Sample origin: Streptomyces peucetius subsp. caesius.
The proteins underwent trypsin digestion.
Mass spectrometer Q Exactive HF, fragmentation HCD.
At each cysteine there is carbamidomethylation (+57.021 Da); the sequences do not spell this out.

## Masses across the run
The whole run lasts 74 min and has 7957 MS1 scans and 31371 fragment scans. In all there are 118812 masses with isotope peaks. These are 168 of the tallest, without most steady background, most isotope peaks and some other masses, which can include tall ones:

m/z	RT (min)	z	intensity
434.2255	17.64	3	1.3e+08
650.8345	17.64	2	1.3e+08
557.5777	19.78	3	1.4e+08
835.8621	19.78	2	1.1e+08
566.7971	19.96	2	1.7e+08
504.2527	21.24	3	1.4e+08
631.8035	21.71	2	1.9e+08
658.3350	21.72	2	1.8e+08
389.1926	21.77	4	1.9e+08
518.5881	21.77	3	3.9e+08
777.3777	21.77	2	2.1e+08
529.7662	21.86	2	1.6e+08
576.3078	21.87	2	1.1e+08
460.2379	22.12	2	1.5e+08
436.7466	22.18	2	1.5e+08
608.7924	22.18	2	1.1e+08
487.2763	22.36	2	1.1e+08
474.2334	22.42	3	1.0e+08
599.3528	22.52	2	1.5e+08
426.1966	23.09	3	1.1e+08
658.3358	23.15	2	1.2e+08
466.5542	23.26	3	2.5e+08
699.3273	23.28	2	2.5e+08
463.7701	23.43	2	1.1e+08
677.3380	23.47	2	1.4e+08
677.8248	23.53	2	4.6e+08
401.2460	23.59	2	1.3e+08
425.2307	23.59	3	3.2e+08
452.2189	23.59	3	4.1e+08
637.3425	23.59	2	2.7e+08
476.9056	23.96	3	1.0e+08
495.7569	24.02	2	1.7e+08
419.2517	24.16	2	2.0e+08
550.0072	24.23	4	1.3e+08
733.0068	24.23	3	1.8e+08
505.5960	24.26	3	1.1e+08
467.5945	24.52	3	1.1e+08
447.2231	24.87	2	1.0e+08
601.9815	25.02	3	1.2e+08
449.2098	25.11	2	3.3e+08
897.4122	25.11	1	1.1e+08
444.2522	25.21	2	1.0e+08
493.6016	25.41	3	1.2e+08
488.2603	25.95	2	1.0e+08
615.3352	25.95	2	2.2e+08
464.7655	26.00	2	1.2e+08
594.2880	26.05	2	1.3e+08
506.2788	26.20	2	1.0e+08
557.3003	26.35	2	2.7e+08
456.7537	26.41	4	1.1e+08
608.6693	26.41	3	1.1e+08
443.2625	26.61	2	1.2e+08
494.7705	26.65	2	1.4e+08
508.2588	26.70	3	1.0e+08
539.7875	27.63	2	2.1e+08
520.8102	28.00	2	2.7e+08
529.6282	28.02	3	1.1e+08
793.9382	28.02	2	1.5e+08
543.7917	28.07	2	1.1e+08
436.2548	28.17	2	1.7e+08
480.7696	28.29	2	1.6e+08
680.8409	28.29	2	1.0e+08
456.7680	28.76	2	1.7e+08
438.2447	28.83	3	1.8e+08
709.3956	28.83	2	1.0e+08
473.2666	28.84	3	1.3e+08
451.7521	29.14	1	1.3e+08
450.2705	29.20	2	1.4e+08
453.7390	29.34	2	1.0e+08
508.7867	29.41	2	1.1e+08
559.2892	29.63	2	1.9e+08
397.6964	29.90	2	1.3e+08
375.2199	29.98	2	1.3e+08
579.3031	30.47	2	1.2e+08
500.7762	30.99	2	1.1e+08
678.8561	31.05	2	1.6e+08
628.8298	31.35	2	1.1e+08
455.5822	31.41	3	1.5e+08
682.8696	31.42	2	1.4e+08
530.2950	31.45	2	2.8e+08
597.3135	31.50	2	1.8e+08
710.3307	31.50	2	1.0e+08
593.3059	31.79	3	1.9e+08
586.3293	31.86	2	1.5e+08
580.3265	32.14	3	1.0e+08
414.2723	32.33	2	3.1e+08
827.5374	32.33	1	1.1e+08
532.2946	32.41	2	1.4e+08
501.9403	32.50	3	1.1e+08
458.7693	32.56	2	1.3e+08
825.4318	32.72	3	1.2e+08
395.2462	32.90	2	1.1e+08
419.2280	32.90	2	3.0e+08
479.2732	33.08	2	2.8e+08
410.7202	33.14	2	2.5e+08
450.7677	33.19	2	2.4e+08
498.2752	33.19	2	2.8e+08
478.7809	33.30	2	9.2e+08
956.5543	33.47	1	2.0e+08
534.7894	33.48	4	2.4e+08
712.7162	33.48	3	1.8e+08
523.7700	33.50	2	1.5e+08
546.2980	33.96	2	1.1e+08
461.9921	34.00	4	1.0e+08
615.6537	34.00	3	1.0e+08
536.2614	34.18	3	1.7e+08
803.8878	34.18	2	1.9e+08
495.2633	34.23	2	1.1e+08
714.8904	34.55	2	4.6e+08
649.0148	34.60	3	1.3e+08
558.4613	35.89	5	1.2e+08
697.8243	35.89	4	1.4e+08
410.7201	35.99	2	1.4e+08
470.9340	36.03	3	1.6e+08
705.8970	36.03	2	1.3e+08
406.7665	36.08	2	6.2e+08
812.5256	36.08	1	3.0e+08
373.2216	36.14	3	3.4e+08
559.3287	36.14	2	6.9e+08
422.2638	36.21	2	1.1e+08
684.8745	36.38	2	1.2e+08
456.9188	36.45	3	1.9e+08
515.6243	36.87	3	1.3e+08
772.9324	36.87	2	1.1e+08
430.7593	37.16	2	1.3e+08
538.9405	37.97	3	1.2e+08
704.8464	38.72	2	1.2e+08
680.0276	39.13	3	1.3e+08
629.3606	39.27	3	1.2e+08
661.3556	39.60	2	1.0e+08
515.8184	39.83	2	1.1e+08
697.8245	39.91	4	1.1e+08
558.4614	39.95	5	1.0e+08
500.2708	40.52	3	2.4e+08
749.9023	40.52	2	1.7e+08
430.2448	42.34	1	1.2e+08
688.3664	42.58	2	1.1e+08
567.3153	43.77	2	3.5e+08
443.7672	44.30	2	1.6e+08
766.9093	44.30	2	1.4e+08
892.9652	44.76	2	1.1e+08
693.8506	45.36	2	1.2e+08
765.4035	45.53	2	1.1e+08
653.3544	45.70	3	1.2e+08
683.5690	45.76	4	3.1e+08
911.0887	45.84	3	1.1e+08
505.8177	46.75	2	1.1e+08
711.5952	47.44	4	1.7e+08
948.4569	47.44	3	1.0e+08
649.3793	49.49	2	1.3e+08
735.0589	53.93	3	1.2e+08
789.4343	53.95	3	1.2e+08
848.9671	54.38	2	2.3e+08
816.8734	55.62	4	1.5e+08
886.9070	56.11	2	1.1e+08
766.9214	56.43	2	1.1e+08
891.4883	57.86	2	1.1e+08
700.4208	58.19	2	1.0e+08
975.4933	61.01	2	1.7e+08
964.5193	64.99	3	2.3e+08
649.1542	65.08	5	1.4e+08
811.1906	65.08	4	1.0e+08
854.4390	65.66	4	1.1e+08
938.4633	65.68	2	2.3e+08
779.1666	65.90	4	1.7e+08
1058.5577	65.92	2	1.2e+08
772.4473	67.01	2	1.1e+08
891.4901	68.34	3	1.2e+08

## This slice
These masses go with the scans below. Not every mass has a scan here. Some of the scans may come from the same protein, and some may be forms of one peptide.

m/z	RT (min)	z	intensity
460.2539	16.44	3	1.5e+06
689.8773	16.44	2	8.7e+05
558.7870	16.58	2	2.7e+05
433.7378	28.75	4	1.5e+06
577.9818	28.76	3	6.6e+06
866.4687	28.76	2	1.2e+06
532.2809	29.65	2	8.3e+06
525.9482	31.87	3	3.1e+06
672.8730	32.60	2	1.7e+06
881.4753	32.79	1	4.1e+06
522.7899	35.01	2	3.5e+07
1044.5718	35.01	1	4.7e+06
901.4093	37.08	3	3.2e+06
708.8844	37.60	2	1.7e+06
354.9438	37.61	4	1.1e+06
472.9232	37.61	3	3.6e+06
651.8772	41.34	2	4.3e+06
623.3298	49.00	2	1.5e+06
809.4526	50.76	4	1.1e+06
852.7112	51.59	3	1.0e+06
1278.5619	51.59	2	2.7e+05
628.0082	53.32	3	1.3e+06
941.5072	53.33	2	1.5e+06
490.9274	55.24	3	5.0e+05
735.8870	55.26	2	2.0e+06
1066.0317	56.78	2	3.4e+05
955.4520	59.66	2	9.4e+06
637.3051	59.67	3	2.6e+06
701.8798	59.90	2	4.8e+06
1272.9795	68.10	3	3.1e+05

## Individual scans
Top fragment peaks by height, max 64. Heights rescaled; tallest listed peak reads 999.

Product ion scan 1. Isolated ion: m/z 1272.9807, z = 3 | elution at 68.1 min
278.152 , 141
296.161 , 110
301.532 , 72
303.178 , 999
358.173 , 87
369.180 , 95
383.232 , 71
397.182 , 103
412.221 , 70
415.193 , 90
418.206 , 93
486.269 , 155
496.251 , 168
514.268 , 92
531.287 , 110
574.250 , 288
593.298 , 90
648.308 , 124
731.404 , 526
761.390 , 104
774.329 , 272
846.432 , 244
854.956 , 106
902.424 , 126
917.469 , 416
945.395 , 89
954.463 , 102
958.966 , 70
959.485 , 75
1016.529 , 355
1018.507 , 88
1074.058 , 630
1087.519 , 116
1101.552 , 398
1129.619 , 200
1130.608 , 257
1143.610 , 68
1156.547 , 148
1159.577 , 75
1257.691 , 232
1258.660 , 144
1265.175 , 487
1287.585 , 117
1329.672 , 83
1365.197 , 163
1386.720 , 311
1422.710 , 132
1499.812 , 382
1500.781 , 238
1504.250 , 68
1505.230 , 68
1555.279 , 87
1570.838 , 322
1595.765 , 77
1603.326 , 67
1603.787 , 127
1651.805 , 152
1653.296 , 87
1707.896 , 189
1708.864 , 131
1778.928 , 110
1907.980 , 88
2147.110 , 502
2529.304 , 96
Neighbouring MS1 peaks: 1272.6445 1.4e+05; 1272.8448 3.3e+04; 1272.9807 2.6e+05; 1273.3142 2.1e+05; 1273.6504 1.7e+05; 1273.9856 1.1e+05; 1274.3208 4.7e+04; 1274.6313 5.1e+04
Matched peaks:
* 303.178 = y3 +GAR
* 418.206 = y4 +D
* 531.287 = y5 +L
* 731.404 = y7 +TV
* 846.432 = y8 +D
* 917.469 = y9 +A
* 1016.529 = y10 +V
* 1129.619 = y11 +L
* 1257.691 = y12 +Q
* 1386.720 = y13 +E
* 1499.812 = y14 +L
* 1570.838 = y15 +A
* 1707.896 = y16 +H
* 1778.928 = y17 +A
* 1907.980 = y18 +E
* 2147.110 = y21 +PAA
* 1074.058 = y21^2
* 1130.608 = y22^2 +L
* 2529.304 = y25 +PTA
* 1265.175 = y25^2
* 1329.672 = y26^2 +E
* 1365.197 = y27^2 +A
* 1422.710 = y28^2 +D
* 1504.250 = y29^2 +Y
* 1603.326 = y31^2 +PT
* 1651.805 = y32^2 +P
* 1708.864 = y34^2 +GG
* 514.268 = b7
* 1087.519 = b12
* 1287.585 = b14 +AE
* 496.251 = b7-H2O
* 593.298 = b8-H2O
* 954.463 = b11-H2O
* 486.269 = a7
* 278.152 = int(PPT-H2O)
* 296.161 = int(PPT)
* 383.232 = int(PTAL)
* 574.250 = int(PPTYD)
Ranking:
* SGVVGGGPPTYDAEPTALPAAEAHALEQLVADTVLDGAR at M+1 - confident

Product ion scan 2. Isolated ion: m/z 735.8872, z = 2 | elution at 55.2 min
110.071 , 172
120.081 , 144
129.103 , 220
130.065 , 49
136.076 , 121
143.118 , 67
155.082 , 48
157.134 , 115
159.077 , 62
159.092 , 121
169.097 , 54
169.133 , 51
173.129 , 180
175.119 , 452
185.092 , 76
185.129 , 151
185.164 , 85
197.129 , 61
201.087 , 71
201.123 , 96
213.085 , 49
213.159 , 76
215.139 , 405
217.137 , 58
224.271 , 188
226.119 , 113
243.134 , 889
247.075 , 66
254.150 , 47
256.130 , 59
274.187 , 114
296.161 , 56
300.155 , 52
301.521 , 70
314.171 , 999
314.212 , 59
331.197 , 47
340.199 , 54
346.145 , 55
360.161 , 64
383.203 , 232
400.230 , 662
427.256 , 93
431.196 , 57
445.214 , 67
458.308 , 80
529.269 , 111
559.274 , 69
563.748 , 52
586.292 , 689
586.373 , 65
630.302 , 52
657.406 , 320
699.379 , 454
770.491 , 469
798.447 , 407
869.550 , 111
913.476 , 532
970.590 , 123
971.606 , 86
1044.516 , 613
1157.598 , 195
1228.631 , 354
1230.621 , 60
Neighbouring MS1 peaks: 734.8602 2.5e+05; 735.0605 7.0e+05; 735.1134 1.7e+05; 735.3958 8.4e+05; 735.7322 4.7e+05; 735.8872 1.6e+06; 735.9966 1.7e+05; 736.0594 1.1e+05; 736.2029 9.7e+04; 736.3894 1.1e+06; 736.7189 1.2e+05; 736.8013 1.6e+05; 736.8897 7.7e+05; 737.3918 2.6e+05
Matched peaks:
* 175.119 = y1 +R
* 400.230 = y3 +PQ
* 529.269 = y4 +E
* 586.292 = y5 +G
* 699.379 = y6 +L
* 798.447 = y7 +V
* 913.476 = y8 +D
* 1044.516 = y9 +M
* 1157.598 = y10 +L
* 1228.631 = y11 +A
* 243.134 = b2 +IE
* 314.171 = b3 +A
* 427.256 = b4 +L
* 383.203 = y3-NH3
* 296.161 = b3-H2O
* 215.139 = a2
* 157.134 = int(AL-CO)
* 185.129 = int(AL)
* 185.164 = int(VL-CO)
* 201.087 = int(EA)
* 213.159 = int(VL)
* 226.119 = int(PQ)
* 247.075 = int(MD)
* 300.155 = int(LGE)
* 346.145 = int(MDV)
* 360.161 = int(LMD)
* 431.196 = int(ALMD)
* 445.214 = int(EALM)
Ranking:
* IEALMDVLGEPQR - confident
Another precursor seems to contribute: KTDDVAGDGTTTATVLAQALVR, charge 3, m/z 735.06; its peaks: y2 274.187, y4 458.308, b5 559.274, y6 657.406, y7 770.491

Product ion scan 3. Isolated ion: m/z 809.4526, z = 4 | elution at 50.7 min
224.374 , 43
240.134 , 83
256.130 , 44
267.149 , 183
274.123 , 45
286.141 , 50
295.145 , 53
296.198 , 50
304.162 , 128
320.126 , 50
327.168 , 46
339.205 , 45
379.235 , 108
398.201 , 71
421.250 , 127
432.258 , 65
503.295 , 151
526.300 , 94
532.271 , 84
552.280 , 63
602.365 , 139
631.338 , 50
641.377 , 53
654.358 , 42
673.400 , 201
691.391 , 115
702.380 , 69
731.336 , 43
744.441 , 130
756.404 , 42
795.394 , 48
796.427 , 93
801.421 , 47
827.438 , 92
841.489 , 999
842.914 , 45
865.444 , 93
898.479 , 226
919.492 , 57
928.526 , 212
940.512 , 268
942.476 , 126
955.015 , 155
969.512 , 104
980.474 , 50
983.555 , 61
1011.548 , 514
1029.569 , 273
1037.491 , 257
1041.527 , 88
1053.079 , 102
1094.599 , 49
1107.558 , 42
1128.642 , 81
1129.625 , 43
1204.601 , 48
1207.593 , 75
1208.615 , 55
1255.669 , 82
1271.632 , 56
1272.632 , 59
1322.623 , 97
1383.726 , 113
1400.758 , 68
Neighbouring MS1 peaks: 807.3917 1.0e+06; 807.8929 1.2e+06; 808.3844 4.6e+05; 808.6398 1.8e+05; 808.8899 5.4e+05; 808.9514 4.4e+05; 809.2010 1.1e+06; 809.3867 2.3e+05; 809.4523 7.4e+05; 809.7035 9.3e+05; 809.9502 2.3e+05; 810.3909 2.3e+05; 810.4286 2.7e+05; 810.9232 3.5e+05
Matched peaks:
* 432.258 = y4
* 503.295 = y5 +A
* 602.365 = y6 +V
* 673.400 = y7 +A
* 744.441 = y8 +A
* 841.489 = y9 +P
* 421.250 = y9^2
* 928.526 = y10 +S
* 1029.569 = y11 +T
* 1128.642 = y12 +V
* 940.512 = b8
* 1011.548 = b9 +A
* 1255.669 = b11 +PF
* 1383.726 = b13 +GA
* 919.492 = b18^2
* 955.015 = b19^2 +A
* 1053.079 = b21^2 +PV
* 702.380 = b21^3
* 796.427 = b15-NH3^2
* 983.555 = a9
* 240.134 = int(AAP)
* 256.130 = int(PAS)
* 286.141 = int(TSP)
* 296.198 = int(PVV)
* 327.168 = int(PASA)
* 339.205 = int(AAPV)
Ranking:
* LVEERDVVAPFGAKPASAAPVVTSPAAVASAVR at M+2 - confident

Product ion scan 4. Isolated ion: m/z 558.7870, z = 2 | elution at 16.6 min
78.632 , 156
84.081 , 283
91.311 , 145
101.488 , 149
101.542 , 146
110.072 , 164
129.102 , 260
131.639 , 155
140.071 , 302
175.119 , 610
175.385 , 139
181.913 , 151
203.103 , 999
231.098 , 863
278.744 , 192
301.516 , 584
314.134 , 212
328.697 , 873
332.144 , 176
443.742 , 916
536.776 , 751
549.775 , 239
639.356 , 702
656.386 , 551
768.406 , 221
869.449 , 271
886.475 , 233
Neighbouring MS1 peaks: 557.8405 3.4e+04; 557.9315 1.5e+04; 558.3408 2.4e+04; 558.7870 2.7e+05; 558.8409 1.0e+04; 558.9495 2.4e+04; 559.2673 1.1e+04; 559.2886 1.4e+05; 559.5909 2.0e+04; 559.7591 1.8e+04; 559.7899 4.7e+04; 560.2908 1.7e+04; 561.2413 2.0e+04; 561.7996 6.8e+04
Matched peaks:
* 175.119 = y1 +R
* 656.386 = y5
* 328.697 = y5^2
* 886.475 = y7 +TE
* 443.742 = y7^2
* 231.098 = b2 +TE
* 332.144 = b3 +T
* 639.356 = y5-NH3
* 768.406 = y6-NH3
* 869.449 = y7-NH3
* 314.134 = b3-H2O
* 203.103 = a2
* 549.775 = parent-H2O^2
Ranking:
* TETEPERVR - likely

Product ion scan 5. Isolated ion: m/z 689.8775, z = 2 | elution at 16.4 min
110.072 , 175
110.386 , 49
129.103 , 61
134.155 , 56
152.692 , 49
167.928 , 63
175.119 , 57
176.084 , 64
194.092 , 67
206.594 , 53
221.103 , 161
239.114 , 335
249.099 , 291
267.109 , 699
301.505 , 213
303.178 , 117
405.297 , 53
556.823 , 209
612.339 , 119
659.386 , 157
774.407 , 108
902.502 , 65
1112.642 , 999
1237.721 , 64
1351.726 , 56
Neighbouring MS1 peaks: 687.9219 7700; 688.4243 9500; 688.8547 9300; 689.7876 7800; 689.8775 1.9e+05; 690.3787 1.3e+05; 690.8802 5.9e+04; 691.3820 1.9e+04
Matched peaks:
* 175.119 = y1 +R
* 303.178 = y2 +Q
* 659.386 = y5 +KVE
* 774.407 = y6 +D
* 902.502 = y7 +K
* 1112.642 = y9 +PL
* 556.823 = y9^2
* 267.109 = b2 +HE
* 612.339 = y10-H2O^2
* 249.099 = b2-H2O
* 239.114 = a2
* 110.072 = Imm-H
Ranking:
* HEPLKDKVEQR - confident

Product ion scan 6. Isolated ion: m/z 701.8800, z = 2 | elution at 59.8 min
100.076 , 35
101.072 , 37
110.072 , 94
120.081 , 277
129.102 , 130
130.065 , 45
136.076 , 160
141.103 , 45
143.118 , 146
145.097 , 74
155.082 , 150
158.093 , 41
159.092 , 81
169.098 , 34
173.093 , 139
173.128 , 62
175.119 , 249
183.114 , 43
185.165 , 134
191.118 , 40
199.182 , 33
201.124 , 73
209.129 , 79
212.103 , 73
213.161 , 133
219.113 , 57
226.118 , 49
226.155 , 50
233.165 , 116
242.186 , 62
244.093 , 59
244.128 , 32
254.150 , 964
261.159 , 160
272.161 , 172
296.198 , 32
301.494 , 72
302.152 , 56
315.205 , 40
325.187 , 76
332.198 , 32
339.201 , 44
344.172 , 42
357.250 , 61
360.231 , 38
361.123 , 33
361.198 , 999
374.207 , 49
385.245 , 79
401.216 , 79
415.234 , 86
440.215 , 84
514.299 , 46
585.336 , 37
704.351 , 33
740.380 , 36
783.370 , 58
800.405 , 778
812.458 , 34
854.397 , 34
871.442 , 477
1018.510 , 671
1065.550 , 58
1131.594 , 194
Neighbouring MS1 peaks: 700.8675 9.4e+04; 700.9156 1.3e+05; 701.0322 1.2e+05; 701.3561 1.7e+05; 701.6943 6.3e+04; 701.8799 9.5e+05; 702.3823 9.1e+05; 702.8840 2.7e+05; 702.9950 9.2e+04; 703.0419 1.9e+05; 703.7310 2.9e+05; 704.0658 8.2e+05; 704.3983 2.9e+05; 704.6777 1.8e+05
Matched peaks:
* 175.119 = y1 +R
* 361.198 = y2 +W
* 800.405 = y6
* 871.442 = y7 +A
* 1018.510 = y8 +F
* 1131.594 = y9 +L
* 173.093 = b2 +AT
* 272.161 = b3 +V
* 385.245 = b4 +L
* 158.093 = y1-NH3
* 344.172 = y2-NH3
* 155.082 = b2-H2O
* 254.150 = b3-H2O
* 514.299 = b5-H2O
* 585.336 = b6-H2O
* 145.097 = a2
* 357.250 = a4
* 141.103 = int(AP-CO)
* 169.098 = int(AP)
* 173.128 = int(TV-CO)
* 183.114 = int(TV-H2O)
* 185.165 = int(VL-CO)
* 191.118 = int(FA-CO)
* 201.124 = int(TV)
* 212.103 = int(PN)
* 213.161 = int(VL)
* 219.113 = int(FA)
* 233.165 = int(LF-CO)
* 261.159 = int(LF)
* 325.187 = int(PNI)
* 332.198 = int(LFA)
* 360.231 = int(VLF)
* 440.215 = int(PNID)
* 120.081 = Imm-F
* 159.092 = Imm-W
Ranking:
* ATVLFAPNIDWR - confident

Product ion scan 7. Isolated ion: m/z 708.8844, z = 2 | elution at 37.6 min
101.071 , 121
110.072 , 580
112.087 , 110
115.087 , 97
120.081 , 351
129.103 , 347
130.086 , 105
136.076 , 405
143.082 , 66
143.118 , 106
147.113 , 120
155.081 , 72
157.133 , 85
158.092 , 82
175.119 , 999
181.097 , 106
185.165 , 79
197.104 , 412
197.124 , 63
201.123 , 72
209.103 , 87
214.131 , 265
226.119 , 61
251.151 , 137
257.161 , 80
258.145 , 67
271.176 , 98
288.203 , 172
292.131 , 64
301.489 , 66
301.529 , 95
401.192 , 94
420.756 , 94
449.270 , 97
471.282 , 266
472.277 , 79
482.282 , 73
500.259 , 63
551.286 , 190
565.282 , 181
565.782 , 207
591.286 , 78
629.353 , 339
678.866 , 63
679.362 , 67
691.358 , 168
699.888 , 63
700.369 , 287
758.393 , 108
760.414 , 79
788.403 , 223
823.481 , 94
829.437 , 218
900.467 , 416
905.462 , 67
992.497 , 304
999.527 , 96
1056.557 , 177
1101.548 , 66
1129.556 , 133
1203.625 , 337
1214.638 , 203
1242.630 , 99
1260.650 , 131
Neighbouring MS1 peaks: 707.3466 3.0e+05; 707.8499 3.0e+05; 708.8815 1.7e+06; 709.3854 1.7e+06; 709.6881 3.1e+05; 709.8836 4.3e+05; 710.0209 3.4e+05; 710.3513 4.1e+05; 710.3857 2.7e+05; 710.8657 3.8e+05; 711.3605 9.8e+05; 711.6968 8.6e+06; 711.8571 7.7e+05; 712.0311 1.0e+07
Matched peaks:
* 175.119 = y1 +R
* 288.203 = y2 +I
* 482.282 = y4 +GH
* 629.353 = y5 +F
* 758.393 = y6 +E
* 829.437 = y7 +A
* 900.467 = y8 +A
* 999.527 = y9 +V
* 1056.557 = y10 +G
* 1203.625 = y11 +F
* 214.131 = b2 +GR
* 788.403 = b8
* 992.497 = b10 +FG
* 1129.556 = b11 +H
* 565.282 = b11^2
* 1242.630 = b12 +I
* 158.092 = y1-NH3
* 271.176 = y2-NH3
* 197.104 = b2-NH3
* 401.192 = b4-NH3
* 500.259 = b5-NH3
* 760.414 = a8
* 1214.638 = a12
* 700.369 = parent-NH3^2
* 115.087 = int(AA-CO)
* 143.082 = int(AA)
* 251.151 = int(HI)
* 110.072 = Imm-H
* 112.087 = Imm-R-NH3
* 120.081 = Imm-F
* 565.782 = b11^2 M+1
Ranking:
* GRFGVAAEFGHIR - probable

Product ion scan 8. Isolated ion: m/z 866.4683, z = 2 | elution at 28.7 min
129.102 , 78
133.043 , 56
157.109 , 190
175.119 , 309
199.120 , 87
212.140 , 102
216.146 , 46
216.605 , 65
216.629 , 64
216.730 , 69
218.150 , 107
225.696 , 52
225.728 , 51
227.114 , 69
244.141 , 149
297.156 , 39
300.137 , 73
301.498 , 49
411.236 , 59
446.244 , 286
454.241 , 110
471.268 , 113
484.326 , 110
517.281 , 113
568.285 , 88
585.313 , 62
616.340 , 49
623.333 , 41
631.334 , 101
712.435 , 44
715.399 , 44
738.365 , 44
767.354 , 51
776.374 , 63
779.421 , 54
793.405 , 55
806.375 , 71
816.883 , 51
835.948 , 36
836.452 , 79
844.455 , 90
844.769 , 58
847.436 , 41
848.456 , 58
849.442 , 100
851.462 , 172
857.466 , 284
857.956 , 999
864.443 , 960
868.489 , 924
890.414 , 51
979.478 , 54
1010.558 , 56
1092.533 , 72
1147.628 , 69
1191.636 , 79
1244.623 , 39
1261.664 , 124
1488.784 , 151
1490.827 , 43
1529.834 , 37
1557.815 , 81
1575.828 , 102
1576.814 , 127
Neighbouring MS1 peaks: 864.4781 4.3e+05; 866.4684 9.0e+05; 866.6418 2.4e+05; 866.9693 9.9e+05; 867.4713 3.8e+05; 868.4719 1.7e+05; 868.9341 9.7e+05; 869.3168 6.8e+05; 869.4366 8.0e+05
Matched peaks:
* 175.119 = y1 +R
* 471.268 = y5
* 585.313 = y6 +N
* 793.405 = y8 +AH
* 864.443 = y9 +A
* 979.478 = y10 +D
* 1191.636 = y12 +VL
* 1488.784 = y15 +PTV
* 1575.828 = y16 +S
* 244.141 = b2 +RS
* 868.489 = b8
* 1010.558 = b10 +AA
* 1147.628 = b11 +H
* 1261.664 = b12 +N
* 631.334 = b12^2
* 1557.815 = b16
* 779.421 = b16^2
* 157.109 = y1-H2O
* 454.241 = y5-NH3
* 568.285 = y6-NH3
* 776.374 = y8-NH3
* 227.114 = b2-NH3
* 851.462 = b8-NH3
* 1244.623 = b12-NH3
* 216.146 = a2
* 857.466 = parent-H2O^2
* 857.956 = parent-NH3^2
* 297.156 = int(PAGA)
Ranking:
* RSPTVVLDAAHNPAGAR - confident

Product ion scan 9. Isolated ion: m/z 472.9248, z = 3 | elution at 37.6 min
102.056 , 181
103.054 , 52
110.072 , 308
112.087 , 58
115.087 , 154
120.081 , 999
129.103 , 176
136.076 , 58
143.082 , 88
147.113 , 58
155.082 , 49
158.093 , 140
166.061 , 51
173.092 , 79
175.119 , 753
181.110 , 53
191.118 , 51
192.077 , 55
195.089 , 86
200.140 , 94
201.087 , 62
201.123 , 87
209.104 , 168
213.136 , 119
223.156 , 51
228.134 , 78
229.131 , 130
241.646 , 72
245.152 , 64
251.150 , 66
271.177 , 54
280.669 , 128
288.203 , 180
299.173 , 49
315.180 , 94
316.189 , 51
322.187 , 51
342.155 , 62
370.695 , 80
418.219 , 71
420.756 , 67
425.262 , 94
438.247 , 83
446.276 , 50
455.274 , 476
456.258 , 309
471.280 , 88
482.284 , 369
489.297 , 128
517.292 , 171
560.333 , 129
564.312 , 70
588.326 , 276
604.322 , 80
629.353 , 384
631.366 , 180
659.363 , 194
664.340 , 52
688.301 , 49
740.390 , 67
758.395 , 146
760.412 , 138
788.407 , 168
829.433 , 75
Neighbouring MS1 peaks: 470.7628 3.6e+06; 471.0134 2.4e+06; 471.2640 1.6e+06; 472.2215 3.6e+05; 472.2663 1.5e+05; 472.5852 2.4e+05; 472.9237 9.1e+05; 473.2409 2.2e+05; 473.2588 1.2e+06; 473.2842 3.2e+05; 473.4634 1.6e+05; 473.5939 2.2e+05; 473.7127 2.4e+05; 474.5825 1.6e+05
The same neutral mass as scan 7, in a different charge state and at about the same time. Shared peaks include scan 7's b8, y1, y2, y4, y5, y6 and y7.
Matched peaks:
* 175.119 = y1 +R
* 288.203 = y2 +I
* 425.262 = y3 +H
* 213.136 = y3^2
* 482.284 = y4 +G
* 241.646 = y4^2
* 629.353 = y5 +F
* 315.180 = y5^2
* 758.395 = y6 +E
* 829.433 = y7 +A
* 418.219 = b4
* 517.292 = b5 +V
* 588.326 = b6 +A
* 659.363 = b7 +A
* 788.407 = b8 +E
* 158.093 = y1-NH3
* 271.177 = y2-NH3
* 740.390 = y6-H2O
* 370.695 = y6-H2O^2
* 489.297 = a5
* 560.333 = a6
* 631.366 = a7
* 760.412 = a8
* 115.087 = int(AA-CO)
* 143.082 = int(AA)
* 173.092 = int(AE-CO)
* 195.089 = int(GH)
* 201.087 = int(AE)
* 223.156 = int(HI-CO)
* 228.134 = int(GVA)
* 251.150 = int(HI)
* 299.173 = int(GVAA)
* 342.155 = int(FGH)
* 102.056 = Imm-E
* 110.072 = Imm-H
* 112.087 = Imm-R-NH3
* 120.081 = Imm-F
Ranking:
* GRFGVAAEFGHIR - confident

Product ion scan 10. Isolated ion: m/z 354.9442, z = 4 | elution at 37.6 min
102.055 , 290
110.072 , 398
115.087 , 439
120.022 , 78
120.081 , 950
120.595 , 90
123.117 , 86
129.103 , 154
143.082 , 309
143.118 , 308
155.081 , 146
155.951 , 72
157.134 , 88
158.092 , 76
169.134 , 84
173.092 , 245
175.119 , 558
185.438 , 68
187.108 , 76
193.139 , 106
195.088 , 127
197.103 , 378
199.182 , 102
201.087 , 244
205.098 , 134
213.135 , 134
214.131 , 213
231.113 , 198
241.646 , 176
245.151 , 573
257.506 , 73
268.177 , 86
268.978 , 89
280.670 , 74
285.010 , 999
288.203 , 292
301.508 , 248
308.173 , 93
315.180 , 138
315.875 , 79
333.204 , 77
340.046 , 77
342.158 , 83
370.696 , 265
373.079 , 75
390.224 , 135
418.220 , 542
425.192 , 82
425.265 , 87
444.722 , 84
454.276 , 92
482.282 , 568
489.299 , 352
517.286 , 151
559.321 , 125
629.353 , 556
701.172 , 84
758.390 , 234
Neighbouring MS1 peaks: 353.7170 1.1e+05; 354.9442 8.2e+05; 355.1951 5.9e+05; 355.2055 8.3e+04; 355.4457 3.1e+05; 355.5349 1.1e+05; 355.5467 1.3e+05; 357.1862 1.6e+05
The same neutral mass as scan 9, at another charge and at about the same time. Recurring here: scan 9's y2, y3, y3^2, y4, y4^2, y5, y5^2 and y6.
Matched peaks:
* 175.119 = y1 +R
* 288.203 = y2 +I
* 425.265 = y3 +H
* 213.135 = y3^2
* 482.282 = y4 +G
* 241.646 = y4^2
* 629.353 = y5 +F
* 315.180 = y5^2
* 758.390 = y6 +E
* 214.131 = b2 +GR
* 418.220 = b4 +FG
* 517.286 = b5 +V
* 158.092 = y1-NH3
* 370.696 = y6-H2O^2
* 197.103 = b2-NH3
* 333.204 = a3
* 390.224 = a4
* 115.087 = int(AA-CO)
* 143.082 = int(AA)
* 173.092 = int(AE-CO)
* 195.088 = int(GH)
* 201.087 = int(AE)
* 205.098 = int(FG)
* 308.173 = int(GHI)
* 342.158 = int(FGH)
* 102.055 = Imm-E
* 110.072 = Imm-H
* 120.081 = Imm-F
Ranking:
* GRFGVAAEFGHIR - confident

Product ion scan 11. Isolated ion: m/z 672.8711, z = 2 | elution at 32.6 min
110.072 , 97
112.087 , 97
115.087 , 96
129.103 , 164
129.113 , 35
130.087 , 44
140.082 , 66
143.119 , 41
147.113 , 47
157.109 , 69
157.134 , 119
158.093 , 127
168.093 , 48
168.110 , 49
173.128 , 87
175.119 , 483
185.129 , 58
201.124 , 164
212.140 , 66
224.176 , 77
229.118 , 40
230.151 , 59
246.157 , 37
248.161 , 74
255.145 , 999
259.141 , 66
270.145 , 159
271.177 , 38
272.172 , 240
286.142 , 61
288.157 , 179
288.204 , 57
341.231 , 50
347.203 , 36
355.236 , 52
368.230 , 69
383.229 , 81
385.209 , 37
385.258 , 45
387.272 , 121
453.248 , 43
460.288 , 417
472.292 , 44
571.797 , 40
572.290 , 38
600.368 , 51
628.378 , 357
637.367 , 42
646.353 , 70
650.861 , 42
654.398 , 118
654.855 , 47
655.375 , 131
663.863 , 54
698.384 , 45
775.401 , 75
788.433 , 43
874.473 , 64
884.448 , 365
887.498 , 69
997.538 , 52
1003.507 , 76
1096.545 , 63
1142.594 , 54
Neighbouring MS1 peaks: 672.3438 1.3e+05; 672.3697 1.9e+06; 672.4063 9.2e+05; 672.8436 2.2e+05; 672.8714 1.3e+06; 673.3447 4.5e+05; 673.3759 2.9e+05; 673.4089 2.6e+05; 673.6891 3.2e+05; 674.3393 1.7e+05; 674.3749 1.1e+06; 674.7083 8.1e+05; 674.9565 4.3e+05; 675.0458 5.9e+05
Matched peaks:
* 175.119 = y1 +R
* 347.203 = y3 +AT
* 460.288 = y4 +L
* 646.353 = y6 +AD
* 775.401 = y7 +E
* 874.473 = y8 +V
* 1003.507 = y9 +E
* 185.129 = b2 +AL
* 341.231 = b3 +R
* 698.384 = b6 +EVE
* 385.209 = b7^2 +A
* 884.448 = b8 +D
* 997.538 = b9 +L
* 157.109 = y1-H2O
* 158.093 = y1-NH3
* 259.141 = y2-NH3
* 1142.594 = y10-NH3
* 571.797 = y10-NH3^2
* 453.248 = b4-NH3
* 157.134 = a2
* 663.863 = parent-NH3^2
* 112.087 = Imm-R-NH3
* 129.113 = Imm-R
Ranking:
* ALREVEADLATR at M+1 - confident

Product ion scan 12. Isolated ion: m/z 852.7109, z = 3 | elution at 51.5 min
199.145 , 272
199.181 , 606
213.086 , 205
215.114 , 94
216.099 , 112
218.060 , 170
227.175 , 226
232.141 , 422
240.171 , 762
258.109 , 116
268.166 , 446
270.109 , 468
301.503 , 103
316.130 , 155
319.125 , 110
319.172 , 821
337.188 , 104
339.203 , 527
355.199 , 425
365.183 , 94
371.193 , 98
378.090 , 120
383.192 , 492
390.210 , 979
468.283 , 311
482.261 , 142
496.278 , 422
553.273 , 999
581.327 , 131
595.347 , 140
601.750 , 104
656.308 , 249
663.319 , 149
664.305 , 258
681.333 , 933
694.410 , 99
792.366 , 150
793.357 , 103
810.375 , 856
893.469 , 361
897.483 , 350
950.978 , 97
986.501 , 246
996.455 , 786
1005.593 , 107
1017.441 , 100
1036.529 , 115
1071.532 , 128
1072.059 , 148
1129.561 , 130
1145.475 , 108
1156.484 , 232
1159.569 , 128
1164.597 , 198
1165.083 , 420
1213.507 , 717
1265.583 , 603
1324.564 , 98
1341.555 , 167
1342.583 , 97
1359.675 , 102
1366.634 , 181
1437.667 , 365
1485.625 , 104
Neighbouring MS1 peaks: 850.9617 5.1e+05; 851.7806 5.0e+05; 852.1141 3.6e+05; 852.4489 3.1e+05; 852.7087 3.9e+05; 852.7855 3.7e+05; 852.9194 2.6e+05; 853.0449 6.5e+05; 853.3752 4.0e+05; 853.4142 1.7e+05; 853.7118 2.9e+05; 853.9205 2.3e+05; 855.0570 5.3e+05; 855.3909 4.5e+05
Matched peaks:
* 232.141 = y2 +GR
* 319.172 = y3 +S
* 390.210 = y4 +A
* 553.273 = y5 +Y
* 681.333 = y6 +Q
* 810.375 = y7 +E
* 996.455 = y8 +W
* 1156.484 = y9 +C
* 1213.507 = y10 +G
* 1341.555 = y11 +Q
* 1485.625 = y13 +GS
* 199.145 = b2 +VV
* 581.327 = b6
* 694.410 = b7 +L
* 215.114 = y2-NH3
* 663.319 = y6-H2O
* 664.305 = y6-NH3
* 792.366 = y7-H2O
* 199.181 = int(LL-CO)
* 213.086 = int(PD)
* 216.099 = int(SQ)
* 218.060 = int(CG)
* 227.175 = int(LL)
* 258.109 = int(EQ)
* 270.109 = int(PDG)
* 316.130 = int(WE)
* 378.090 = int(CGC)
* 383.192 = int(PDGL)
* 496.278 = int(PDGLL)
* 656.308 = int(PDGLLC)
Ranking:
* VVPDGLLCGCGSQGCWEQYASGR - confident

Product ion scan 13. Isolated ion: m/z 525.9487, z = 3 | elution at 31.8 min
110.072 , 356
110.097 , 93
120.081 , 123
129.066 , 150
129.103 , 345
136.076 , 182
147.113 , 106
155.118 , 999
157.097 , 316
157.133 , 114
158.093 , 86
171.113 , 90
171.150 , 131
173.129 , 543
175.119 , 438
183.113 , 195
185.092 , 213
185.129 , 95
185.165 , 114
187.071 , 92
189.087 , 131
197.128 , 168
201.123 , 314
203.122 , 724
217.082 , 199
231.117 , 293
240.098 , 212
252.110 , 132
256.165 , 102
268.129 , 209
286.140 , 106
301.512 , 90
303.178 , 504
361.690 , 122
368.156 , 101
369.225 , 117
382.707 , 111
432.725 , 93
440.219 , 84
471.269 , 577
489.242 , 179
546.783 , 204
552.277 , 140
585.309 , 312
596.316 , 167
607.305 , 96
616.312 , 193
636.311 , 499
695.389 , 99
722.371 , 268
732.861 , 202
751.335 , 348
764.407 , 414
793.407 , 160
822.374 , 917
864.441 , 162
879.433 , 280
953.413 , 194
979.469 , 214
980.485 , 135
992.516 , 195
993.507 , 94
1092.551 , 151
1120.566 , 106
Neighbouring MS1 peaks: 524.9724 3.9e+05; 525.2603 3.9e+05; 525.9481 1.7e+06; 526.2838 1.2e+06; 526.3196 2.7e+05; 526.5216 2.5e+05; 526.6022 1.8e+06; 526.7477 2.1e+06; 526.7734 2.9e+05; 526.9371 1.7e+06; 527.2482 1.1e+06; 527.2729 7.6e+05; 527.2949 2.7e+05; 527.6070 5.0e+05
Against scan 8, the neutral mass is about 156.10 Da lighter. The peaks in common include that scan's y1, y5, y6, y8, y9 and y10.
Matched peaks:
* 175.119 = y1 +R
* 303.178 = y3 +GA
* 471.269 = y5 +PA
* 585.309 = y6 +N
* 722.371 = y7 +H
* 361.690 = y7^2
* 793.407 = y8 +A
* 864.441 = y9 +A
* 432.725 = y9^2
* 979.469 = y10 +D
* 1092.551 = y11 +L
* 546.783 = y11^2
* 596.316 = y12^2 +V
* 185.092 = b2 +SP
* 286.140 = b3 +T
* 158.093 = y1-NH3
* 268.129 = b3-H2O
* 157.097 = a2
* 110.072 = Imm-H
Ranking:
* SPTVVLDAAHNPAGAR - confident
Another precursor seems to contribute: VMADFADGAR, charge 2, m/z 526.75; its peaks: b2 231.117, y5 489.242, y6 636.311, y7 751.335, y8 822.374, y9 953.413

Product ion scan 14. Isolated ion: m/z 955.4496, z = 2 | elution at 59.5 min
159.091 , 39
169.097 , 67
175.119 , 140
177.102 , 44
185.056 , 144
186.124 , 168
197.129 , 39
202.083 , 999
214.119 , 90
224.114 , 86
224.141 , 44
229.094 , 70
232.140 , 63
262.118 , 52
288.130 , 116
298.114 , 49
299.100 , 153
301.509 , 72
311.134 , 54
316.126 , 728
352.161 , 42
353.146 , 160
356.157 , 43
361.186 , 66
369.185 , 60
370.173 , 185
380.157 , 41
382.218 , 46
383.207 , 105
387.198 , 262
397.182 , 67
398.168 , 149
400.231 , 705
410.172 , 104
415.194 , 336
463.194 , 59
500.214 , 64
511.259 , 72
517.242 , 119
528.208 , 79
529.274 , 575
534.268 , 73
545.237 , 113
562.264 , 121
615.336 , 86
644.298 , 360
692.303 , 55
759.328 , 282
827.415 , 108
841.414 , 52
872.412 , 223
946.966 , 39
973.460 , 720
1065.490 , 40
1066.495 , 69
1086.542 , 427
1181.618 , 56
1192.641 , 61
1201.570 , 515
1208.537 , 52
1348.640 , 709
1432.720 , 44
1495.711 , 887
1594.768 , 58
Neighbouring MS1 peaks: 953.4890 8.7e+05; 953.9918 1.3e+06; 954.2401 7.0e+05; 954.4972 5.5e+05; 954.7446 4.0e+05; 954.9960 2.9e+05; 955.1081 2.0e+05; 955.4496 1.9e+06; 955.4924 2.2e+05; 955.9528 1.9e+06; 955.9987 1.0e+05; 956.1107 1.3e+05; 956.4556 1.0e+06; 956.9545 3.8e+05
Matched peaks:
* 175.119 = y1 +R
* 232.140 = y2 +G
* 400.231 = y4 +PA
* 529.274 = y5 +E
* 644.298 = y6 +D
* 759.328 = y7 +D
* 872.412 = y8 +I
* 973.460 = y9 +T
* 1086.542 = y10 +I
* 1201.570 = y11 +D
* 1348.640 = y12 +F
* 1495.711 = y13 +F
* 1594.768 = y14 +V
* 202.083 = b2 +SN
* 316.126 = b3 +N
* 415.194 = b4 +V
* 562.264 = b5 +F
* 382.218 = y4-H2O
* 383.207 = y4-NH3
* 511.259 = y5-H2O
* 185.056 = b2-NH3
* 298.114 = b3-H2O
* 299.100 = b3-NH3
* 397.182 = b4-H2O
* 398.168 = b4-NH3
* 545.237 = b5-NH3
* 692.303 = b6-NH3
* 288.130 = a3
* 387.198 = a4
* 534.268 = a5
* 169.097 = int(PA)
* 186.124 = int(NV-CO)
* 214.119 = int(NV)
* 229.094 = int(NN)
* 361.186 = int(NVF)
* 410.172 = int(FFD)
Ranking:
* SNNVFFDITIDDEPAGR - confident

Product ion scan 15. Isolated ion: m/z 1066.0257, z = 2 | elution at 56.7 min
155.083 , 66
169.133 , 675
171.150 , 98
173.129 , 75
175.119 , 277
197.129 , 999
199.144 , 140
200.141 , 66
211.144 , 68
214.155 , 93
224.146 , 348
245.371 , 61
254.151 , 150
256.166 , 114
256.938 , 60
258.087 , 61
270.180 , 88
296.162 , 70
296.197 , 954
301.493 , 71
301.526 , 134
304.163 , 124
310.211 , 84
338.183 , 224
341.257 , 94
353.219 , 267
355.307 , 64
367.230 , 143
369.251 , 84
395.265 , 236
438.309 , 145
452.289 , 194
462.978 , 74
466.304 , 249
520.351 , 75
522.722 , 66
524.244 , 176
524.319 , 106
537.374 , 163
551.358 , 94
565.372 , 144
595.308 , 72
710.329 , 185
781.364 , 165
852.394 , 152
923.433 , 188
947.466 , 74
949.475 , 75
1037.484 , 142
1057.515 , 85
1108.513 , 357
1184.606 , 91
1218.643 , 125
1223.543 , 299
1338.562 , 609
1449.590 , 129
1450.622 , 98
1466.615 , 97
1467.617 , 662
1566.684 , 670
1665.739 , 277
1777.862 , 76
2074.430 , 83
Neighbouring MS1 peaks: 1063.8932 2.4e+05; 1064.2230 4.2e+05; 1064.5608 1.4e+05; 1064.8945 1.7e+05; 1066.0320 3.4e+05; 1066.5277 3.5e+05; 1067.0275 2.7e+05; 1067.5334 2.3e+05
Matched peaks:
* 175.119 = y1 +R
* 338.183 = y2 +Y
* 524.244 = y4 +GE
* 710.329 = y5 +W
* 781.364 = y6 +A
* 852.394 = y7 +A
* 923.433 = y8 +A
* 1037.484 = y9 +N
* 1108.513 = y10 +A
* 1223.543 = y11 +D
* 1338.562 = y12 +N[Deamidated]
* 1467.617 = y13 +E
* 1566.684 = y14 +V
* 1665.739 = y15 +V
* 270.180 = b3 +VGL
* 367.230 = b4 +P
* 466.304 = b5 +V
* 565.372 = b6 +V
* 1449.590 = y13-H2O
* 438.309 = a5
* 537.374 = a6
* 1057.515 = parent-NH3^2
* 169.133 = int(PV-CO)
* 171.150 = int(VV-CO)
* 197.129 = int(PV)
* 199.144 = int(VV)
* 211.144 = int(LP)
* 296.197 = int(PVV)
* 310.211 = int(LPV)
* 395.265 = int(PVVV)
Ranking:
* VGLPVVVEN[Deamidated]DANAAAWGEYR - confident

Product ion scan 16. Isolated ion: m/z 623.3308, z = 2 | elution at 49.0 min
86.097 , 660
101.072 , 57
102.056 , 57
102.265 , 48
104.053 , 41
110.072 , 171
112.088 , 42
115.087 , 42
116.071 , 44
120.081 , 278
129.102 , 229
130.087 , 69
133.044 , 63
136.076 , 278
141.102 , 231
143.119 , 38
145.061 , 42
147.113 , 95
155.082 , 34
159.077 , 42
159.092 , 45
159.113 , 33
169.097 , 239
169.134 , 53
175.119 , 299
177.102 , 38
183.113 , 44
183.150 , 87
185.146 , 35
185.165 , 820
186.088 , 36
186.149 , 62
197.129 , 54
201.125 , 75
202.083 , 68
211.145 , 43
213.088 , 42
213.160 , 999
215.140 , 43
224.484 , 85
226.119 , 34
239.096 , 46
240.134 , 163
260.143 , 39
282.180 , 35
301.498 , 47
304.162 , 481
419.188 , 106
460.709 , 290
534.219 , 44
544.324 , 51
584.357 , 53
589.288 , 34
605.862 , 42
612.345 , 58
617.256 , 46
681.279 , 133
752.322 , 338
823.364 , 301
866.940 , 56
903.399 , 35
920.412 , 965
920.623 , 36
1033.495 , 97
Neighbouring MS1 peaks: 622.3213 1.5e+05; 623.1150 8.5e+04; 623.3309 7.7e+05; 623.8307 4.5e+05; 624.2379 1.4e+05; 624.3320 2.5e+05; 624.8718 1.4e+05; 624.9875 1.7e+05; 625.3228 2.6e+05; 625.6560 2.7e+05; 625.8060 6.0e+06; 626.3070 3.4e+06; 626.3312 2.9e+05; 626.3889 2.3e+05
Matched peaks:
* 175.119 = y1 +R
* 304.162 = y2 +E
* 419.188 = y3 +D
* 534.219 = y4 +D
* 681.279 = y5 +F
* 752.322 = y6 +A
* 823.364 = y7 +A
* 920.412 = y8 +P
* 460.709 = y8^2
* 1033.495 = y9 +L
* 213.160 = b2 +VL
* 185.165 = a2
* 141.102 = int(PA-CO)
* 169.097 = int(PA)
* 183.150 = int(LP-CO)
* 211.145 = int(LP)
* 240.134 = int(PAA)
* 282.180 = int(LPA)
* 617.256 = int(PAAFDD)
* 86.097 = Imm-L/I
* 102.056 = Imm-E
* 112.088 = Imm-R-NH3
* 120.081 = Imm-F
Ranking:
* VLLPAAFDDER - confident

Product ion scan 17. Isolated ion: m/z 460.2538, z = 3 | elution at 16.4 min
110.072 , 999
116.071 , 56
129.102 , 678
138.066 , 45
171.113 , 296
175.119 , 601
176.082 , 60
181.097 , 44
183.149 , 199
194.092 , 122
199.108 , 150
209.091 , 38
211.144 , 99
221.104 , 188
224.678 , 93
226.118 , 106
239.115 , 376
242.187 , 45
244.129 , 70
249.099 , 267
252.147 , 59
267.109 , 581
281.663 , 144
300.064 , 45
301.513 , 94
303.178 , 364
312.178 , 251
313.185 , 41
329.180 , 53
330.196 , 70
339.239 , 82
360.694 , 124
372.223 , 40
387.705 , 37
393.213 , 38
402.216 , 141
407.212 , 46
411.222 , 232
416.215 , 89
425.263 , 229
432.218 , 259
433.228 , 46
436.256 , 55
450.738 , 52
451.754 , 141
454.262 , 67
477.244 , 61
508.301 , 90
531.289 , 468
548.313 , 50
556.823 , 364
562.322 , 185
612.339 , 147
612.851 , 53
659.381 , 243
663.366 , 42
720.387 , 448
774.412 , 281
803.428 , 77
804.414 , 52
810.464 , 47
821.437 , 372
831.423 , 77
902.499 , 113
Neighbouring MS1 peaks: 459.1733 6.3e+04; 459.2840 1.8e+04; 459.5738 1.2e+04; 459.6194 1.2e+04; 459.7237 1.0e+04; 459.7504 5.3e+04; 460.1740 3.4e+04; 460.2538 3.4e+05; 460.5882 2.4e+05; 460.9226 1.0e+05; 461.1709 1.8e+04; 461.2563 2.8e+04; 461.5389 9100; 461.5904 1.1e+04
Same neutral mass as scan 5, at another charge and at about the same time. The peaks in common include scan 5's b2, y1, y2, y5, y6, y7 and y9^2.
Matched peaks:
* 175.119 = y1 +R
* 303.178 = y2 +Q
* 432.218 = y3 +E
* 531.289 = y4 +V
* 659.381 = y5 +K
* 330.196 = y5^2
* 774.412 = y6 +D
* 387.705 = y6^2
* 902.499 = y7 +K
* 451.754 = y7^2
* 508.301 = y8^2 +L
* 556.823 = y9^2 +P
* 267.109 = b2 +HE
* 477.244 = b4 +PL
* 360.694 = b6^2 +KD
* 548.313 = y9-NH3^2
* 612.339 = y10-H2O^2
* 249.099 = b2-H2O
* 831.423 = b7-NH3
* 416.215 = b7-NH3^2
* 239.115 = a2
* 183.149 = int(PL-CO)
* 211.144 = int(PL)
* 242.187 = int(LK)
* 244.129 = int(KD)
* 339.239 = int(PLK)
* 372.223 = int(KDK)
* 110.072 = Imm-H
Ranking:
* HEPLKDKVEQR - confident

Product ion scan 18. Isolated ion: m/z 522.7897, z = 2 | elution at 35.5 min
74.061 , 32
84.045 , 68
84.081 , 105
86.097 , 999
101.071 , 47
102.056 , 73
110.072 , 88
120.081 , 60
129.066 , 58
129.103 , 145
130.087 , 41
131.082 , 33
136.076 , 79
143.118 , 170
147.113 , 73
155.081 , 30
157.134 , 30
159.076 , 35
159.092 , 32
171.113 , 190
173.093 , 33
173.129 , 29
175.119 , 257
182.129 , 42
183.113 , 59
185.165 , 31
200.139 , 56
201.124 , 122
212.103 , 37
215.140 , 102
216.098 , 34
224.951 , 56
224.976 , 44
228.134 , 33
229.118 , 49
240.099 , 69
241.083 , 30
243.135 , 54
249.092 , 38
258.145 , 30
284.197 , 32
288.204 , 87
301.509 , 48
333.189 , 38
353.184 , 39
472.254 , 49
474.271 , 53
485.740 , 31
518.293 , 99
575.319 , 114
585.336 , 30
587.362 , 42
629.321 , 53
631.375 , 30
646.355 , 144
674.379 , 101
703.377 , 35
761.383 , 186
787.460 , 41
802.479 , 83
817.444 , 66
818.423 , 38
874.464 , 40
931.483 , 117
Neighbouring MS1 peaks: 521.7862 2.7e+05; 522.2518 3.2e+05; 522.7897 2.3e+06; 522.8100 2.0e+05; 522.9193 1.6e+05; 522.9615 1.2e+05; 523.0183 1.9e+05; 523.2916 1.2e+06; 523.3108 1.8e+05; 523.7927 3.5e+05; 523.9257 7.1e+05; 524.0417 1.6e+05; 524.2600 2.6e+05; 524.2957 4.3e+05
Matched peaks:
* 175.119 = y1 +R
* 288.204 = y2 +I
* 518.293 = y4 +TE
* 646.355 = y5 +Q
* 761.383 = y6 +D
* 874.464 = y7 +L
* 931.483 = y8 +G
* 171.113 = b2 +LG
* 284.197 = b3 +L
* 629.321 = y5-NH3
* 143.118 = a2
* 201.124 = int(LD-CO)
* 215.140 = int(EI-CO)
* 229.118 = int(LD)
* 243.135 = int(EI)
* 74.061 = Imm-T
* 84.045 = Imm-E-H2O
* 86.097 = Imm-L/I
* 101.071 = Imm-Q
* 102.056 = Imm-E
Ranking:
* LGLDQTEIR - confident

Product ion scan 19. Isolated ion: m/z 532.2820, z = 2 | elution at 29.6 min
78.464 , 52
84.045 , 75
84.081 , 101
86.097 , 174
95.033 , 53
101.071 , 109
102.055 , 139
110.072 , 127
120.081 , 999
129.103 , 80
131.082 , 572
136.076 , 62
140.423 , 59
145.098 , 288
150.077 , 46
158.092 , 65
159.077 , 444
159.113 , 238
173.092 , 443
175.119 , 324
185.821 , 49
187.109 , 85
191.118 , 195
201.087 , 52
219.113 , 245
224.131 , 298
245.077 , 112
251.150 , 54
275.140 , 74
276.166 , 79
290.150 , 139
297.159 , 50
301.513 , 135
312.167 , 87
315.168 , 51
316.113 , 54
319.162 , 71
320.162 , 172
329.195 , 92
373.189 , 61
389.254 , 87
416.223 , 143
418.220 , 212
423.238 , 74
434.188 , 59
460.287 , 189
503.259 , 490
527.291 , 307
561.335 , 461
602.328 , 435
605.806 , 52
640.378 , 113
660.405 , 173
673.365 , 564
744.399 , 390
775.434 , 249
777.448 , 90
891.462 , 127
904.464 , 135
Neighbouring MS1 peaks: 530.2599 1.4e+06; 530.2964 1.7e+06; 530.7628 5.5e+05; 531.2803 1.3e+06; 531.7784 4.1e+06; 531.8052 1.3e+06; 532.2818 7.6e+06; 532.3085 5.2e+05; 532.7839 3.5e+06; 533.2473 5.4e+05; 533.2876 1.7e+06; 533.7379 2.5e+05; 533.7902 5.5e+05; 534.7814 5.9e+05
Matched peaks:
* 175.119 = y1 +R
* 329.195 = y3 +PG
* 416.223 = y4 +S
* 503.259 = y5 +S
* 602.328 = y6 +V
* 673.365 = y7 +A
* 744.399 = y8 +A
* 891.462 = y9 +F
* 173.092 = b2 +TA
* 320.162 = b3 +F
* 158.092 = y1-NH3
* 312.167 = y3-NH3
* 373.189 = b4-H2O
* 145.098 = a2
* 159.113 = int(VS-CO)
* 187.109 = int(VS)
* 191.118 = int(AF-CO)
* 219.113 = int(AF)
* 290.150 = int(AFA)
* 120.081 = Imm-F
Ranking:
* TAFAAVSSPGR - confident

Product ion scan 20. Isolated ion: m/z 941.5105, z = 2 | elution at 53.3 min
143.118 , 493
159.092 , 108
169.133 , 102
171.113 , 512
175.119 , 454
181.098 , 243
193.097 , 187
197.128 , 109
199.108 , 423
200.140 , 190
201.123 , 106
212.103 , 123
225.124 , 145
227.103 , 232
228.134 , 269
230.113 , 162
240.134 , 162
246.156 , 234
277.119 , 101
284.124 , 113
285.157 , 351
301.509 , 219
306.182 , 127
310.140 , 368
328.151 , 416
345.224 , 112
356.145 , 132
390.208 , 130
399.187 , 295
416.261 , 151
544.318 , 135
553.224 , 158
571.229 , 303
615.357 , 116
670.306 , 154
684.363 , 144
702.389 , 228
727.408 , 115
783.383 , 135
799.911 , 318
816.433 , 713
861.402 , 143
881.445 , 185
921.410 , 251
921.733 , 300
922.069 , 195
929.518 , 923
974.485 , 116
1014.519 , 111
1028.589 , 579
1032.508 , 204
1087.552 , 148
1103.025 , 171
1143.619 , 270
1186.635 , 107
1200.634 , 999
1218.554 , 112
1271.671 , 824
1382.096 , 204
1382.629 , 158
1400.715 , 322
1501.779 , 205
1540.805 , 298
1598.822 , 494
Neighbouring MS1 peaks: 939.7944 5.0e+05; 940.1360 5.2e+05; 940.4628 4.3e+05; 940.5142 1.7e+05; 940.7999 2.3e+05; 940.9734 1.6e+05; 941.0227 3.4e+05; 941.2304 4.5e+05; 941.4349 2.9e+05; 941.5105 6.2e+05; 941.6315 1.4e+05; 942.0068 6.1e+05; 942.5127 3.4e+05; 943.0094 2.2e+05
Matched peaks:
* 175.119 = y1 +R
* 246.156 = y2 +A
* 345.224 = y3 +V
* 416.261 = y4 +A
* 544.318 = y5 +Q
* 615.357 = y6 +A
* 702.389 = y7 +S
* 816.433 = y8 +N
* 929.518 = y9 +I
* 1028.589 = y10 +V
* 1143.619 = y11 +D
* 1200.634 = y12 +G
* 1271.671 = y13 +A
* 1400.715 = y14 +E
* 1598.822 = y16 +PT
* 799.911 = y16^2
* 171.113 = b2 +LG
* 143.118 = a2
* 181.098 = int(PT-H2O)
* 199.108 = int(PT)
* 200.140 = int(IN-CO)
* 228.134 = int(IN)
* 310.140 = int(PTE-H2O)
* 328.151 = int(PTE)
* 399.187 = int(PTEA)
Ranking:
* LGIPTEAGDVINSAQAVAR - confident

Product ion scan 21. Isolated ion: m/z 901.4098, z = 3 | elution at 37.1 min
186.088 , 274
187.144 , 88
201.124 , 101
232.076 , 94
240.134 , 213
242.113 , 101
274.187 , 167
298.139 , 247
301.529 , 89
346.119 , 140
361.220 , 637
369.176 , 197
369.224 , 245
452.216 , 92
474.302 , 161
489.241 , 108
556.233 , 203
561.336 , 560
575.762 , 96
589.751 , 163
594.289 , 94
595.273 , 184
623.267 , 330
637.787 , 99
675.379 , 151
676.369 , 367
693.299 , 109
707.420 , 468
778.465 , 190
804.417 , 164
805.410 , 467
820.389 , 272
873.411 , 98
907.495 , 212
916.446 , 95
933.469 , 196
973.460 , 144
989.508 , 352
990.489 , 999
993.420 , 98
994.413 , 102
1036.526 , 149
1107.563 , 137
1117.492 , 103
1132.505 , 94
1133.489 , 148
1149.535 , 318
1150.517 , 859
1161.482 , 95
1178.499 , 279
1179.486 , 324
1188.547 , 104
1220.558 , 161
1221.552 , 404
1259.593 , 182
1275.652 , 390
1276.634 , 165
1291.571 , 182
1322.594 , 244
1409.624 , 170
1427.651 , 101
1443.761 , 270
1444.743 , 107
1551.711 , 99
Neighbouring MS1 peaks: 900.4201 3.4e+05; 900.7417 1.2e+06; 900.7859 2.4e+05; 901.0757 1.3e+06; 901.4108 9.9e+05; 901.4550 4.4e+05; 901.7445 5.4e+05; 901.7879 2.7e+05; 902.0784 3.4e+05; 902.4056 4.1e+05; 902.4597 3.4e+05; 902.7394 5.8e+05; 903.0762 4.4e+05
Matched peaks: none made
Ranking: unknown
Seems to contain ions of: NANWHPENTDLSTACGQENSISVR, charge 3, m/z 900.74; its peaks: b2 186.088, y2 274.187, y3 361.220, y4 474.302, y5 561.336, b5 623.267, y6 675.379, y7 804.417, y10 1149.535, b10 1179.486

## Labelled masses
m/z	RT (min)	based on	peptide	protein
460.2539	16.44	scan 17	HEPLKDKVEQR	Glucokinase (A0ABY6I3V7)
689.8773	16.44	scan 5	HEPLKDKVEQR	Glucokinase (A0ABY6I3V7)
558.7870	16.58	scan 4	TETEPERVR (uncertain)	-
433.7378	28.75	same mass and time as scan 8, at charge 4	RSPTVVLDAAHNPAGAR	tetrahydrofolate synthase (A0ABY6I5K8)
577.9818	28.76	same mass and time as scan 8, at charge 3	RSPTVVLDAAHNPAGAR	tetrahydrofolate synthase (A0ABY6I5K8)
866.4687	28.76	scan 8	RSPTVVLDAAHNPAGAR	tetrahydrofolate synthase (A0ABY6I5K8)
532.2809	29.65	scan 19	TAFAAVSSPGR	tetrahydrofolate synthase (A0ABY6I5K8)
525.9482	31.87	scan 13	SPTVVLDAAHNPAGAR	tetrahydrofolate synthase (A0ABY6I5K8)
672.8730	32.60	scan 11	ALREVEADLATR at M+1	tetrahydrofolate synthase (A0ABY6I5K8)
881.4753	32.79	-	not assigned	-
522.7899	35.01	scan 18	LGLDQTEIR	Molybdopterin-dependent oxidoreductase (A0ABY6IHM3)
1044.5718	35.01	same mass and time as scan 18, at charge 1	LGLDQTEIR	Molybdopterin-dependent oxidoreductase (A0ABY6IHM3)
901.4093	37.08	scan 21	not assigned	-
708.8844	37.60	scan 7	GRFGVAAEFGHIR	Glucokinase (A0ABY6I3V7)
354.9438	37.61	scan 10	GRFGVAAEFGHIR	Glucokinase (A0ABY6I3V7)
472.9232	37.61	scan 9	GRFGVAAEFGHIR	Glucokinase (A0ABY6I3V7)
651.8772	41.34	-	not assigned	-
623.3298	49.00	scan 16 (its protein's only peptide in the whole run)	VLLPAAFDDER	dnaX (rests on one peptide)
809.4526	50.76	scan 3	LVEERDVVAPFGAKPASAAPVVTSPAAVASAVR at M+2	Molybdopterin-dependent oxidoreductase (A0ABY6IHM3)
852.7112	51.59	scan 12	VVPDGLLCGCGSQGCWEQYASGR	Glucokinase (A0ABY6I3V7)
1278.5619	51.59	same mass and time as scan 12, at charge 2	VVPDGLLCGCGSQGCWEQYASGR	Glucokinase (A0ABY6I3V7)
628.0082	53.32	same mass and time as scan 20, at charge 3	LGIPTEAGDVINSAQAVAR	-
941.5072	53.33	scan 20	LGIPTEAGDVINSAQAVAR	-
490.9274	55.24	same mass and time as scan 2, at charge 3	IEALMDVLGEPQR	tetrahydrofolate synthase (A0ABY6I5K8)
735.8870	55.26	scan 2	IEALMDVLGEPQR	tetrahydrofolate synthase (A0ABY6I5K8)
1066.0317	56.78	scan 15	VGLPVVVEN[Deamidated]DANAAAWGEYR	Glucokinase (A0ABY6I3V7)
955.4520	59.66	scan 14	SNNVFFDITIDDEPAGR	-
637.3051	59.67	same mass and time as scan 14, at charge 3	SNNVFFDITIDDEPAGR	-
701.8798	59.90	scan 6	ATVLFAPNIDWR	Glucokinase (A0ABY6I3V7)
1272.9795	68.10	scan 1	SGVVGGGPPTYDAEPTALPAAEAHALEQLVADTVLDGAR at M+1	-

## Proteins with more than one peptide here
- Scans 2, 8, 11, 13 and 19: 5 peptides of tetrahydrofolate synthase (OGH68_11900, A0ABY6I5K8). These scans cover residues 71-82, 95-107, 362-372 and 378-394 of its 511 residues.
- Scans 3 and 18: 2 peptides of Molybdopterin-dependent oxidoreductase (OGH68_13400, A0ABY6IHM3). These scans cover residues 377-385 and 707-739 of its 762 residues.
- Scans 5, 6, 7, 9, 10, 12, 15 and 17: 5 peptides of Glucokinase (OGH68_09320, A0ABY6I3V7). These scans cover residues 73-115 and 147-182 of its 313 residues.